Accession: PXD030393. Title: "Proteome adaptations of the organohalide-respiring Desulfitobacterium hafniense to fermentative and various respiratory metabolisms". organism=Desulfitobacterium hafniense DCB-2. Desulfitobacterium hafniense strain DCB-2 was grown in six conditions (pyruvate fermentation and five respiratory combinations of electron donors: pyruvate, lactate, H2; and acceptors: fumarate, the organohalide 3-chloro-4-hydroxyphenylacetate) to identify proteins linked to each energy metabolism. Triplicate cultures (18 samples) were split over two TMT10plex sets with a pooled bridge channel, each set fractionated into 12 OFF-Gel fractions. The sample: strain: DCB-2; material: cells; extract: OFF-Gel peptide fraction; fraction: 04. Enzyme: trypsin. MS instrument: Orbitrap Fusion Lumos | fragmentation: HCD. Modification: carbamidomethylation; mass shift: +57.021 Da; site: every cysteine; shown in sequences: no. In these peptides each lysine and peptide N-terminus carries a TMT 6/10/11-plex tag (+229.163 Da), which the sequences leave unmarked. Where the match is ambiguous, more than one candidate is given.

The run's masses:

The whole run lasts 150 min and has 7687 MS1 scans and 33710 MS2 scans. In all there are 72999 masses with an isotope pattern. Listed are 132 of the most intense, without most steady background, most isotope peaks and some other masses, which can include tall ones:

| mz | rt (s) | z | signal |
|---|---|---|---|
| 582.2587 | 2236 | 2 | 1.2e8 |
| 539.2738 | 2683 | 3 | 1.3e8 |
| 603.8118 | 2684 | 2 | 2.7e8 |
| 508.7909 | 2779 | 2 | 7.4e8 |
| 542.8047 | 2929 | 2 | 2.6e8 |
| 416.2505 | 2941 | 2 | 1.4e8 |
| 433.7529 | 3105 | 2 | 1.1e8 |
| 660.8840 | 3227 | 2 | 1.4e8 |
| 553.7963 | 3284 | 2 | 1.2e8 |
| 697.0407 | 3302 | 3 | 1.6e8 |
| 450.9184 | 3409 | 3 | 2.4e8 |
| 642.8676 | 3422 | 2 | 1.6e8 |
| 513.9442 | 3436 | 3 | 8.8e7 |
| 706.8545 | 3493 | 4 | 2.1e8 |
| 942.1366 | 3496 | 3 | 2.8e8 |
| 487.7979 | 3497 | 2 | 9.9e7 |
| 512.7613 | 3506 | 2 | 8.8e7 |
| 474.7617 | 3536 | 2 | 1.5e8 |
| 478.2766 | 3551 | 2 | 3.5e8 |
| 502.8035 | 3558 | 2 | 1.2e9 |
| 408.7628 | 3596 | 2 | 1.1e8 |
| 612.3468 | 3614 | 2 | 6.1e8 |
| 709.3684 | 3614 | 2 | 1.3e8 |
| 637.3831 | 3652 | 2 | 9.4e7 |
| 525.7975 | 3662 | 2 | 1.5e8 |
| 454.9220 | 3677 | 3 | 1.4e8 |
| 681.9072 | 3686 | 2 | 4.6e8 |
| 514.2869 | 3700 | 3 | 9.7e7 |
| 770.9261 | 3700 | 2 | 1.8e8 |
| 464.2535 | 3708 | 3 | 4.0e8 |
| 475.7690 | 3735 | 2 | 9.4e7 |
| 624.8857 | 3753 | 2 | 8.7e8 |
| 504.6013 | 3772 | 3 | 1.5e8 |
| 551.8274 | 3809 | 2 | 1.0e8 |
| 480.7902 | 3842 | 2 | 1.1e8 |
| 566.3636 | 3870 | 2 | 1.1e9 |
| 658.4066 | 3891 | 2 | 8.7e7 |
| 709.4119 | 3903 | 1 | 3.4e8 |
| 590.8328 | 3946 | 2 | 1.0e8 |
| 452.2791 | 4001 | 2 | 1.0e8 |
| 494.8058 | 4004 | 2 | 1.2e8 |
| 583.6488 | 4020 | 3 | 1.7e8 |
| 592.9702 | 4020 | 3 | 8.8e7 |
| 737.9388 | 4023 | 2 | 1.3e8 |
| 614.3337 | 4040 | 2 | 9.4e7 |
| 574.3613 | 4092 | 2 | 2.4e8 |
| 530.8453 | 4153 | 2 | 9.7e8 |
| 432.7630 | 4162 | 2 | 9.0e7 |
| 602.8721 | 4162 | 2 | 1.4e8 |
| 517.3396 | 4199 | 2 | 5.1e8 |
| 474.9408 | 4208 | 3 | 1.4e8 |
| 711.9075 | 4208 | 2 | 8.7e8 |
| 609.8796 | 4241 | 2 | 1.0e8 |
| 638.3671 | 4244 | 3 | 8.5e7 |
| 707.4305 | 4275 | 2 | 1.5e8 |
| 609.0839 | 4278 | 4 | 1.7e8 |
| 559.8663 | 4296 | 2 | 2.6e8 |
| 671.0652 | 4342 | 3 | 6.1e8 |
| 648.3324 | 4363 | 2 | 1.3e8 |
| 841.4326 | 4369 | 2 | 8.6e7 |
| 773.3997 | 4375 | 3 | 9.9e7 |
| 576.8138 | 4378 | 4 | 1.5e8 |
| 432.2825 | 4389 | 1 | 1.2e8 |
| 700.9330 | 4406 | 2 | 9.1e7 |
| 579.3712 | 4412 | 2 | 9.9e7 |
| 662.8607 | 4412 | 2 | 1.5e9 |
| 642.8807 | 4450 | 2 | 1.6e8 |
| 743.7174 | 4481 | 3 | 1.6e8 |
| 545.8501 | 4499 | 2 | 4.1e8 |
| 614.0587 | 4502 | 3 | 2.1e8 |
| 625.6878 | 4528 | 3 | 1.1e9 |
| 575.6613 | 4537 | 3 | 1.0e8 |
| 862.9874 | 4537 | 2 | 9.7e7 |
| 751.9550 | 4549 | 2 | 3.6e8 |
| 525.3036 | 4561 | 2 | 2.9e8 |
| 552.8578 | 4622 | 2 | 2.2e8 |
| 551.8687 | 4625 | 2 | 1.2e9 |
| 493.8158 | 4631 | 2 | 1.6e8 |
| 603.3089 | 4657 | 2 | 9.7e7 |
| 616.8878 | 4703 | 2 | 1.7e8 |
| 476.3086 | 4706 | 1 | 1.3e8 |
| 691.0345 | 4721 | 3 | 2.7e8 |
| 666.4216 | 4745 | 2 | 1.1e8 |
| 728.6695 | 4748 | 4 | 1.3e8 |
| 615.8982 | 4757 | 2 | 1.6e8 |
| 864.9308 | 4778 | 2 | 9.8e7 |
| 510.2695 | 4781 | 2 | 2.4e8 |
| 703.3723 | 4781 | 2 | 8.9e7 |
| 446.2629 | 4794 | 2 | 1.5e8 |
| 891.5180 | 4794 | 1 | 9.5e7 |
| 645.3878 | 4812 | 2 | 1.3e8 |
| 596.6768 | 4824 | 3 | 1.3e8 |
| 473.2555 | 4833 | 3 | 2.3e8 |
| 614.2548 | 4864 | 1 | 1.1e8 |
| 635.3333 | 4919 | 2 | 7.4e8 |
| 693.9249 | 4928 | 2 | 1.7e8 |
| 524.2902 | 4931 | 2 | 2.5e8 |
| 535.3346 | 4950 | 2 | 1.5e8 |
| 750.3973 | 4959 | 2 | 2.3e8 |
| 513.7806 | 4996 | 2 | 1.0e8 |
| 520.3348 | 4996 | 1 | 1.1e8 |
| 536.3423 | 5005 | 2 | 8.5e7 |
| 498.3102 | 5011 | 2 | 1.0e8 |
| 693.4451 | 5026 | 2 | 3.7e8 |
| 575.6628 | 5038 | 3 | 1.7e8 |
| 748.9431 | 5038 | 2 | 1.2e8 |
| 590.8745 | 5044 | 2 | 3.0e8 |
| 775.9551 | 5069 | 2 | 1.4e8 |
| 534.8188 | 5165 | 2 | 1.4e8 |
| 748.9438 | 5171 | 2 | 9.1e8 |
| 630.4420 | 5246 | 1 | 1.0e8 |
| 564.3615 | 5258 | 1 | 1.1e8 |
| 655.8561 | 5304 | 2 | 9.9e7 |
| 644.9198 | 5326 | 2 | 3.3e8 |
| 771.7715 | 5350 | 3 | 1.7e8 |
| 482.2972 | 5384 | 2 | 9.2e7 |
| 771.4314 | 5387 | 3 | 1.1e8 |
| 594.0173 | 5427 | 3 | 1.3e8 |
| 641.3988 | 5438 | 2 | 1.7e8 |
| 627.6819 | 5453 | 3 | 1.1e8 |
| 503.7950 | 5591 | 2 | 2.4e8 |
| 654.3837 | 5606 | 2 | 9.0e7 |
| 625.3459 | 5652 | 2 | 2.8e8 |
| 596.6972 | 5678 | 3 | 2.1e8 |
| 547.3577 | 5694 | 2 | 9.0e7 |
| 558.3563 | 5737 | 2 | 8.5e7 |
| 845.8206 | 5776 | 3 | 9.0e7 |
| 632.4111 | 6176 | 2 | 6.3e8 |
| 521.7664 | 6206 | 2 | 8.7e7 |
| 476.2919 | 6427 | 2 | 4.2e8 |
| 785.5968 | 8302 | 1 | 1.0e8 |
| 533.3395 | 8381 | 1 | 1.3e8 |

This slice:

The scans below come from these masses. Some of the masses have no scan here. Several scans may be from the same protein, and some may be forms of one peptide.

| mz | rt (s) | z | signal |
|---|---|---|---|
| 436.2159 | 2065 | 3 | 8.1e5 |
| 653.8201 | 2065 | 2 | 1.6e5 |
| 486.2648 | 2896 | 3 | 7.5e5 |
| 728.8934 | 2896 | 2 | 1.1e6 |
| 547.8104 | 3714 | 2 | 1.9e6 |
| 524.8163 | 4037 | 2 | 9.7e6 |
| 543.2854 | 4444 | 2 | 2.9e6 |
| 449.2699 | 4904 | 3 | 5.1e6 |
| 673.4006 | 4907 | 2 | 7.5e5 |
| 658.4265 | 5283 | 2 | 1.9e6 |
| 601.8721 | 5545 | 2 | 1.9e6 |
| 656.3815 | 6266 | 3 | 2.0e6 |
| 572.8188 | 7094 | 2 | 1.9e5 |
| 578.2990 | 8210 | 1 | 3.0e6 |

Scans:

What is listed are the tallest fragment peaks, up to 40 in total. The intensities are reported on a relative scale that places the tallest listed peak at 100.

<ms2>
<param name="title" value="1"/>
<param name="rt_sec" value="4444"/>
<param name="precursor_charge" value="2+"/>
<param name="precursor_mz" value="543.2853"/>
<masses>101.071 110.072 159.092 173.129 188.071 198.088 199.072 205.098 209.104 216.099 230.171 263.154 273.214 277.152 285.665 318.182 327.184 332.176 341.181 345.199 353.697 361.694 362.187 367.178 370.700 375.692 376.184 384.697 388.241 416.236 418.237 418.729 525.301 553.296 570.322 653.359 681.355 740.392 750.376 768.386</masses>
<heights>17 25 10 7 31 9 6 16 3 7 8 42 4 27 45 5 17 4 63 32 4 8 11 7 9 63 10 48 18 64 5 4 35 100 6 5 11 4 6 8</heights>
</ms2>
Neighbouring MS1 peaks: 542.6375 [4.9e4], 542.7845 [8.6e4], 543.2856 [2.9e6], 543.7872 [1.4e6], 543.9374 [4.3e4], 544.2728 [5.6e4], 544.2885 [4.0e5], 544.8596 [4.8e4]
First choice: DAHQSLW
Chance of being right: 99%
From: Acetyl-CoA carboxylase, biotin carboxyl carrier protein (Dhaf_3508, B8FQ65)
Ions assigned:
| m/z | ion |
|---|---|
| 205.098 | y1+ |
| 318.182 | y2+ |
| 345.199 | b1+ |
| 416.236 | b2+ |
| 553.296 | b3+ |
| 681.355 | b4+ |
| 341.181 | b4++ |
| 768.386 | b5+ |
| 384.697 | b5++ |
| 362.187 | y6-H2O++ |
| 332.176 | b4-H2O++ |
| 750.376 | b5-H2O+ |
| 375.692 | b5-H2O++ |
| 376.184 | b5-NH3++ |
| 388.241 | a2+ |
| 525.301 | a3+ |
| 653.359 | a4+ |
| 740.392 | a5+ |
| 198.088 | int(QS-H2O) |
| 209.104 | int(AH) |
| 216.099 | int(QS) |
| 101.071 | immonium Q |
| 110.072 | immonium H |
| 159.092 | immonium W |
| 230.171 | tag ion |

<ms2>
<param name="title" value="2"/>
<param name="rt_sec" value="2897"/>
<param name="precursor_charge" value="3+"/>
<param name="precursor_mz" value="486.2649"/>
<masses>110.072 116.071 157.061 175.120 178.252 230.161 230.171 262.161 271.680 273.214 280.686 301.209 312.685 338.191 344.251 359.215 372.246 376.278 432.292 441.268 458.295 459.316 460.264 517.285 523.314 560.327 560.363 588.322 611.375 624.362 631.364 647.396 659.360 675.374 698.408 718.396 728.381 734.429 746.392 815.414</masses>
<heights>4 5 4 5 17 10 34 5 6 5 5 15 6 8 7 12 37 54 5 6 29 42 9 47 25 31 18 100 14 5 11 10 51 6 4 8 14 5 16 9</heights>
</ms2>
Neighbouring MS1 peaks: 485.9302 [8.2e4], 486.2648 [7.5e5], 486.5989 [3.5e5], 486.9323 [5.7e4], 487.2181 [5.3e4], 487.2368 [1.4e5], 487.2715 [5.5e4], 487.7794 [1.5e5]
First choice: ETGAASSTM(+15.99)K
Chance of being right: 99%
From: Uncharacterized protein (Dhaf_2990, B8FYU0)
Ions assigned:
| m/z | ion |
|---|---|
| 376.278 | y1+ |
| 523.314 | y2+ |
| 262.161 | y2++ |
| 624.362 | y3+ |
| 312.685 | y3++ |
| 359.215 | b1+ |
| 460.264 | b2+ |
| 517.285 | b3+ |
| 588.322 | b4+ |
| 659.360 | b5+ |
| 746.392 | b6+ |
| 459.316 | y2-CH4SO+ |
| 230.161 | y2-CH4SO++ |
| 560.363 | y3-CH4SO+ |
| 280.686 | y3-CH4SO++ |
| 647.396 | y4-CH4SO+ |
| 734.429 | y5-CH4SO+ |
| 728.381 | b6-H2O+ |
| 815.414 | b7-H2O+ |
| 560.327 | a4+ |
| 631.364 | a5+ |
| 718.396 | a6+ |
| 230.171 | tag ion |

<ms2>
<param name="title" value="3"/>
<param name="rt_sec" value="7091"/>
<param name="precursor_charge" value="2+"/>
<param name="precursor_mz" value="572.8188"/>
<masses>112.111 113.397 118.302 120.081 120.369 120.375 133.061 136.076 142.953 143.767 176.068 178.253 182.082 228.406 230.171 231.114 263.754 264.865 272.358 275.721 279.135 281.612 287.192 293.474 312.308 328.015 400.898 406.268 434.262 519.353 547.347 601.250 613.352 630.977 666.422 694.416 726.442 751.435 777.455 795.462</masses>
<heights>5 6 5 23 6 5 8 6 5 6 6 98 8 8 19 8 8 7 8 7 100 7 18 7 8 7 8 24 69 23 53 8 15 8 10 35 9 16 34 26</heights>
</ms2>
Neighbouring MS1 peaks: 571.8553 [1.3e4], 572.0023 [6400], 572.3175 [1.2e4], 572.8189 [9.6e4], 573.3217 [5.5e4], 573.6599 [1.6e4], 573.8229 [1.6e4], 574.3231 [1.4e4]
First choice: GFIFTAPY
Chance of being right: 99%
From: Binding-protein-dependent transport systems inner membrane component (Dhaf_0455, B8G1Z9)
Ions assigned:
| m/z | ion |
|---|---|
| 182.082 | y1+ |
| 279.135 | y2+ |
| 287.192 | b1+ |
| 434.262 | b2+ |
| 547.347 | b3+ |
| 694.416 | b4+ |
| 795.462 | b5+ |
| 777.455 | b5-H2O+ |
| 406.268 | a2+ |
| 519.353 | a3+ |
| 666.422 | a4+ |
| 120.081 | immonium F |
| 136.076 | immonium Y |
| 230.171 | tag ion |

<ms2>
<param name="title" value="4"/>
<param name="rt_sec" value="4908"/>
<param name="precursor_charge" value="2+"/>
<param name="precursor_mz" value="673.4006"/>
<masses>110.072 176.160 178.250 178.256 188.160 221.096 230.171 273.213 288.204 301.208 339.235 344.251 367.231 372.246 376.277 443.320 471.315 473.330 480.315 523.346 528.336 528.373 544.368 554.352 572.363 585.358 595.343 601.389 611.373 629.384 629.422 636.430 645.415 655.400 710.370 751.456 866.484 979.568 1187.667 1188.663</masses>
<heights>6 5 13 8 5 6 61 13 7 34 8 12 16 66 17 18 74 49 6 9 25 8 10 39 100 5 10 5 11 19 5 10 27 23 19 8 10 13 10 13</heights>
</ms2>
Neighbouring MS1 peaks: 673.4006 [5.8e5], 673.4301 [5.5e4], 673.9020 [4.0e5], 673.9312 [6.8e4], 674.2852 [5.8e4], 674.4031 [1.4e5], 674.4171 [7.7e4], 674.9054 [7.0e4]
First choice: HIDDIFK
Chance of being right: 99%
From: Adenylosuccinate lyase (Dhaf_4928, B8G0I6)
Ions assigned:
| m/z | ion |
|---|---|
| 376.277 | y1+ |
| 523.346 | y2+ |
| 636.430 | y3+ |
| 751.456 | y4+ |
| 866.484 | y5+ |
| 979.568 | y6+ |
| 367.231 | b1+ |
| 480.315 | b2+ |
| 595.343 | b3+ |
| 710.370 | b4+ |
| 339.235 | a1+ |
| 110.072 | immonium H |
| 230.171 | tag ion |

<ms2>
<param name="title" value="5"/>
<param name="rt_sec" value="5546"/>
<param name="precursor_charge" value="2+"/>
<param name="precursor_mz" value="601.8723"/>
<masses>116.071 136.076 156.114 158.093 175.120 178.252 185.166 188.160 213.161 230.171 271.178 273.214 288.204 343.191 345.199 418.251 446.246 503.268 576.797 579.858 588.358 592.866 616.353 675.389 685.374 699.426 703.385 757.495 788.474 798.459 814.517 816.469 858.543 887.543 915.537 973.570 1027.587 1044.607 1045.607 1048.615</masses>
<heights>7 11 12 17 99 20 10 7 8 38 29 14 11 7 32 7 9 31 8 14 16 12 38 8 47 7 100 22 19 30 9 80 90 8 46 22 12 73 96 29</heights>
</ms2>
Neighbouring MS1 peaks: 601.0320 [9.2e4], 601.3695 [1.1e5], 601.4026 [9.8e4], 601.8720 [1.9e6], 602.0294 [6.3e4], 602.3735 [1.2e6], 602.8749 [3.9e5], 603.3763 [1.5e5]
First choice: DTGLSLVLR
Chance of being right: 99%
From: Adenylosuccinate lyase (Dhaf_4928, B8G0I6)
Ions assigned:
| m/z | ion |
|---|---|
| 175.120 | y1+ |
| 288.204 | y2+ |
| 757.495 | y7+ |
| 858.543 | y8+ |
| 345.199 | b1+ |
| 446.246 | b2+ |
| 503.268 | b3+ |
| 616.353 | b4+ |
| 703.385 | b5+ |
| 816.469 | b6+ |
| 915.537 | b7+ |
| 158.093 | y1-NH3+ |
| 271.178 | y2-NH3+ |
| 685.374 | b5-H2O+ |
| 798.459 | b6-H2O+ |
| 418.251 | a2+ |
| 588.358 | a4+ |
| 675.389 | a5+ |
| 788.474 | a6+ |
| 887.543 | a7+ |
| 592.866 | prec-H2O++ |
| 185.166 | int(LV-CO) |
| 213.161 | int(LV) |
| 230.171 | tag ion |

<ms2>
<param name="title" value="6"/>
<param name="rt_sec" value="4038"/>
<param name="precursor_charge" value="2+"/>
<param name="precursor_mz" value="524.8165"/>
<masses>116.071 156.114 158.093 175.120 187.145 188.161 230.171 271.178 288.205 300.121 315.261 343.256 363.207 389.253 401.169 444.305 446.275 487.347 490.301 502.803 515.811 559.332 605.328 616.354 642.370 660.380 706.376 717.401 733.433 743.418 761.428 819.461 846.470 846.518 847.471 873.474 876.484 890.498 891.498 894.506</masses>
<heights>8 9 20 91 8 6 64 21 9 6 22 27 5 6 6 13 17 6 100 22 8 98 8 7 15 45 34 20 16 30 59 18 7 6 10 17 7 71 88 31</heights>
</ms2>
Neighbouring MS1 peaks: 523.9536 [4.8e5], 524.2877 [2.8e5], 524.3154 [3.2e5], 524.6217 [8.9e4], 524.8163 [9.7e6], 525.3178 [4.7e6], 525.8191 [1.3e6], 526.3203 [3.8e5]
First choice: ITDTTLR
Chance of being right: 95%
From: Acetyl-CoA carboxylase, biotin carboxyl carrier protein (Dhaf_3508, B8FQ65)
Ions assigned:
| m/z | ion |
|---|---|
| 175.120 | y1+ |
| 288.205 | y2+ |
| 389.253 | y3+ |
| 490.301 | y4+ |
| 605.328 | y5+ |
| 706.376 | y6+ |
| 343.256 | b1+ |
| 444.305 | b2+ |
| 559.332 | b3+ |
| 660.380 | b4+ |
| 761.428 | b5+ |
| 158.093 | y1-NH3+ |
| 271.178 | y2-NH3+ |
| 642.370 | b4-H2O+ |
| 743.418 | b5-H2O+ |
| 315.261 | a1+ |
| 733.433 | a5+ |
| 515.811 | prec-H2O++ |
| 230.171 | tag ion |

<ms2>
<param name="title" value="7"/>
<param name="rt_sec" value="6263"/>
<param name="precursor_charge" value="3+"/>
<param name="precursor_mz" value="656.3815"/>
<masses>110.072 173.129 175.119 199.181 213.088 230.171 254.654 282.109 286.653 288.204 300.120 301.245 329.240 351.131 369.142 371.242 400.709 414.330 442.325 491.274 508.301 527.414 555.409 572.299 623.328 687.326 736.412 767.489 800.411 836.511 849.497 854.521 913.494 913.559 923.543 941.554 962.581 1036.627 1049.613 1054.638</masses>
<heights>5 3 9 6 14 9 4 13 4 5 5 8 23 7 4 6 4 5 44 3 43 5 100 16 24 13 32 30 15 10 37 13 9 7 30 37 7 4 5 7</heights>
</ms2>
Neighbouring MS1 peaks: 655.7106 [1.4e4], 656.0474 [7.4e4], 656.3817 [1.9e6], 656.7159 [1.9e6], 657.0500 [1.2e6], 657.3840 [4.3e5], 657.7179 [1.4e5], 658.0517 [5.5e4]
First choice: VILPDSSILLDHM(+15.99)LR
Chance of being right: 99%
From: Adenylosuccinate lyase (Dhaf_4928, B8G0I6)
Ions assigned:
| m/z | ion |
|---|---|
| 175.119 | y1+ |
| 288.204 | y2+ |
| 572.299 | y4+ |
| 286.653 | y4++ |
| 687.326 | y5+ |
| 800.411 | y6+ |
| 400.709 | y6++ |
| 913.494 | y7+ |
| 329.240 | b1+ |
| 442.325 | b2+ |
| 555.409 | b3+ |
| 767.489 | b5+ |
| 854.521 | b6+ |
| 941.554 | b7+ |
| 1054.638 | b8+ |
| 371.242 | y3-CH4SO+ |
| 508.301 | y4-CH4SO+ |
| 254.654 | y4-CH4SO++ |
| 623.328 | y5-CH4SO+ |
| 736.412 | y6-CH4SO+ |
| 849.497 | y7-CH4SO+ |
| 962.581 | y8-CH4SO+ |
| 1049.613 | y9-CH4SO+ |
| 836.511 | b6-H2O+ |
| 923.543 | b7-H2O+ |
| 1036.627 | b8-H2O+ |
| 301.245 | a1+ |
| 414.330 | a2+ |
| 527.414 | a3+ |
| 913.559 | a7+ |
| 213.088 | int(PD) |
| 282.109 | int(PDS-H2O) |
| 300.120 | int(PDS) |
| 110.072 | immonium H |
| 230.171 | tag ion |

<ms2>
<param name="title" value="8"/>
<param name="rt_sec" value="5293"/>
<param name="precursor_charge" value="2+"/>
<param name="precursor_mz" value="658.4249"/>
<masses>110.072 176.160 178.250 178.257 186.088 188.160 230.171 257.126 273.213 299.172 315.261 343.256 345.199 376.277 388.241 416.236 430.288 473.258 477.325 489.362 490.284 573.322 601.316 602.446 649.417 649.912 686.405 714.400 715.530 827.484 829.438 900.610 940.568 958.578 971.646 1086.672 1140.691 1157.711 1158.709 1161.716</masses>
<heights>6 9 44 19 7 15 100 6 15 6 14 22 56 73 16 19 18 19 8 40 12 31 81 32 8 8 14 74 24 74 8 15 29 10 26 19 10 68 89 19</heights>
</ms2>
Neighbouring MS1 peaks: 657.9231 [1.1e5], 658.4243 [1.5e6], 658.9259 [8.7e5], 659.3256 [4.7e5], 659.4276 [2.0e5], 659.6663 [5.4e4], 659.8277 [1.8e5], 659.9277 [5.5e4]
First choice: DAGQLLLK
Chance of being right: 99%
From: Adenylosuccinate lyase (Dhaf_4928, B8G0I6)
Ions assigned:
| m/z | ion |
|---|---|
| 376.277 | y1+ |
| 489.362 | y2+ |
| 602.446 | y3+ |
| 715.530 | y4+ |
| 900.610 | y6+ |
| 971.646 | y7+ |
| 345.199 | b1+ |
| 416.236 | b2+ |
| 473.258 | b3+ |
| 601.316 | b4+ |
| 714.400 | b5+ |
| 827.484 | b6+ |
| 940.568 | b7+ |
| 388.241 | a2+ |
| 573.322 | a4+ |
| 686.405 | a5+ |
| 649.417 | prec-H2O++ |
| 649.912 | prec-NH3++ |
| 186.088 | int(GQ) |
| 257.126 | int(AGQ) |
| 299.172 | int(GQL) |
| 230.171 | tag ion |

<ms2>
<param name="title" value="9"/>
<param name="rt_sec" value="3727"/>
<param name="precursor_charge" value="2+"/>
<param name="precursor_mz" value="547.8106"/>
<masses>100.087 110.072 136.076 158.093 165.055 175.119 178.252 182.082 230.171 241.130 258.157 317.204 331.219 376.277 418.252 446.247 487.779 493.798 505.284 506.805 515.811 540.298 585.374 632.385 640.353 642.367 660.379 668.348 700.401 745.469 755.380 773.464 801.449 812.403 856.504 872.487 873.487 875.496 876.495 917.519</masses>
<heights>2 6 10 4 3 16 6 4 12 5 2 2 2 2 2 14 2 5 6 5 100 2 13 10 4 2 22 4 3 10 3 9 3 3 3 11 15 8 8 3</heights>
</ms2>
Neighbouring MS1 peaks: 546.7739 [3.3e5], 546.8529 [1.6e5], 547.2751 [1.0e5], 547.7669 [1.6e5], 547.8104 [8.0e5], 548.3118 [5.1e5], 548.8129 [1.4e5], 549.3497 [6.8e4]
First choice: TDTIIM(+15.99)R
Chance of being right: 80%
From: Binding-protein-dependent transport systems inner membrane component (Dhaf_0455, B8G1Z9), if the peptide is right
Ions assigned:
| m/z | ion |
|---|---|
| 175.119 | y1+ |
| 331.219 | b1+ |
| 446.247 | b2+ |
| 660.379 | b4+ |
| 773.464 | b5+ |
| 158.093 | y1-NH3+ |
| 258.157 | y2-CH4SO+ |
| 585.374 | y5-CH4SO+ |
| 700.401 | y6-CH4SO+ |
| 642.367 | b4-H2O+ |
| 856.504 | b6-CH4SO+ |
| 418.252 | a2+ |
| 632.385 | a4+ |
| 745.469 | a5+ |
| 515.811 | prec-CH4SO++ |
| 230.171 | tag ion |

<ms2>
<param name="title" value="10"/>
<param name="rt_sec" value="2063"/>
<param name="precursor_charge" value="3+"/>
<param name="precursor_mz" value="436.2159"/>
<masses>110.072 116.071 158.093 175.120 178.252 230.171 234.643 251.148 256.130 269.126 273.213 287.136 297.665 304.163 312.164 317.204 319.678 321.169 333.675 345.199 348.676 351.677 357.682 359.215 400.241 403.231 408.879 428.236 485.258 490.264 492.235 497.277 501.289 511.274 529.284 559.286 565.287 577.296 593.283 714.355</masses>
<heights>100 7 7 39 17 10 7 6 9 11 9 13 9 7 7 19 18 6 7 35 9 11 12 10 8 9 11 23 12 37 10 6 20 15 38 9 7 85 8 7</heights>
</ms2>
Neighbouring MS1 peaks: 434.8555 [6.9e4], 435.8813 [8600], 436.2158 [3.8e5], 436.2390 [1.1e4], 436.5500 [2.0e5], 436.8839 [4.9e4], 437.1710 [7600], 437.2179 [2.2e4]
First choice: DM(+15.99)THSSVER
Chance of being right: 99%
From: Adenylosuccinate lyase (Dhaf_4928, B8G0I6)
Ions assigned:
| m/z | ion |
|---|---|
| 175.120 | y1+ |
| 304.163 | y2+ |
| 403.231 | y3+ |
| 490.264 | y4+ |
| 577.296 | y5+ |
| 714.355 | y6+ |
| 357.682 | y6++ |
| 345.199 | b1+ |
| 492.235 | b2+ |
| 593.283 | b3+ |
| 158.093 | y1-NH3+ |
| 287.136 | y2-NH3+ |
| 559.286 | y5-H2O+ |
| 348.676 | y6-H2O++ |
| 428.236 | b2-CH4SO+ |
| 529.284 | b3-CH4SO+ |
| 317.204 | a1+ |
| 565.287 | a3+ |
| 110.072 | immonium H |
| 230.171 | tag ion |

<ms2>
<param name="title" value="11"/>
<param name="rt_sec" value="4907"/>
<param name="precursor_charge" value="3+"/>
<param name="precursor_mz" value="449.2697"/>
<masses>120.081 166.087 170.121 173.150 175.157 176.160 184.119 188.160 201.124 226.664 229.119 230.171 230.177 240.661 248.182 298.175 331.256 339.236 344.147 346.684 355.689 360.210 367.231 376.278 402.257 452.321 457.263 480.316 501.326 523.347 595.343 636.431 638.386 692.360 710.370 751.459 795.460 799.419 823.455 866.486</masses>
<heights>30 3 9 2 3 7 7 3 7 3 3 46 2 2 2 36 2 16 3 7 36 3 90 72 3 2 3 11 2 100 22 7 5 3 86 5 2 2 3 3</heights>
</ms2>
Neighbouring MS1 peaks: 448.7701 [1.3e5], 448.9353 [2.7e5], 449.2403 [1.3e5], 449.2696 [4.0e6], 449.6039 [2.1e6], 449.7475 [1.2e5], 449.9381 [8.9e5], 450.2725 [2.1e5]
The same neutral mass as scan 4, at another charge and at about the same time. Recurring here: that scan's b2+, b3+, b4+, y1+, y2+, y3+, y4+ and y5+.
First choice: HIDDIFK
Chance of being right: 99%
From: Adenylosuccinate lyase (Dhaf_4928, B8G0I6)
Ions assigned:
| m/z | ion |
|---|---|
| 376.278 | y1+ |
| 523.347 | y2+ |
| 636.431 | y3+ |
| 751.459 | y4+ |
| 866.486 | y5+ |
| 367.231 | b1+ |
| 184.119 | b1++ |
| 480.316 | b2+ |
| 240.661 | b2++ |
| 595.343 | b3+ |
| 298.175 | b3++ |
| 710.370 | b4+ |
| 355.689 | b4++ |
| 823.455 | b5+ |
| 692.360 | b4-H2O+ |
| 346.684 | b4-H2O++ |
| 339.236 | a1+ |
| 452.321 | a2+ |
| 795.460 | a5+ |
| 201.124 | int(ID-CO) |
| 229.119 | int(ID) |
| 344.147 | int(IDD) |
| 120.081 | immonium F |
| 230.171 | tag ion |

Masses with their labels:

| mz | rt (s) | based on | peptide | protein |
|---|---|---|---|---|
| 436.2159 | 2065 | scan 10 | DM(+15.99)THSSVER | Adenylosuccinate lyase (B8G0I6) |
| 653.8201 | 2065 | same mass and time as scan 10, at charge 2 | DM(+15.99)THSSVER | Adenylosuccinate lyase (B8G0I6) |
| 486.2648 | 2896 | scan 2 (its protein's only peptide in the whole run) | ETGAASSTM(+15.99)K | Uncharacterized protein (B8FYU0) (rests on one peptide) |
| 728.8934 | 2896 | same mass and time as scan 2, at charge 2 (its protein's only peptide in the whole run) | ETGAASSTM(+15.99)K | Uncharacterized protein (B8FYU0) (rests on one peptide) |
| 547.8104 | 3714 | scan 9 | TDTIIM(+15.99)R (uncertain) | Binding-protein-dependent transport systems inner membrane component (B8G1Z9), if the peptide is right |
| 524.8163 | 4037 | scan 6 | ITDTTLR | Acetyl-CoA carboxylase, biotin carboxyl carrier protein (B8FQ65) |
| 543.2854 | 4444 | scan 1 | DAHQSLW | Acetyl-CoA carboxylase, biotin carboxyl carrier protein (B8FQ65) |
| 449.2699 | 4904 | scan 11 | HIDDIFK | Adenylosuccinate lyase (B8G0I6) |
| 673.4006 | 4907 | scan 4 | HIDDIFK | Adenylosuccinate lyase (B8G0I6) |
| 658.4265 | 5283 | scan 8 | DAGQLLLK | Adenylosuccinate lyase (B8G0I6) |
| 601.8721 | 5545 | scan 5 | DTGLSLVLR | Adenylosuccinate lyase (B8G0I6) |
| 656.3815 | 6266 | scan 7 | VILPDSSILLDHM(+15.99)LR | Adenylosuccinate lyase (B8G0I6) |
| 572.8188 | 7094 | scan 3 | GFIFTAPY | Binding-protein-dependent transport systems inner membrane component (B8G1Z9) |
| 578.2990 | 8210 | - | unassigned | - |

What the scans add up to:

- Scans 1 and 6: 2 peptides of Acetyl-CoA carboxylase, biotin carboxyl carrier protein (Dhaf_3508, B8FQ65). These scans cover residues 6-19 of its 621 residues.
- Scans 4, 5, 7, 8, 10 and 11: 5 peptides of Adenylosuccinate lyase (Dhaf_4928, B8G0I6). These scans cover residues 100-116, 303-326 and 421-427 of its 433 residues.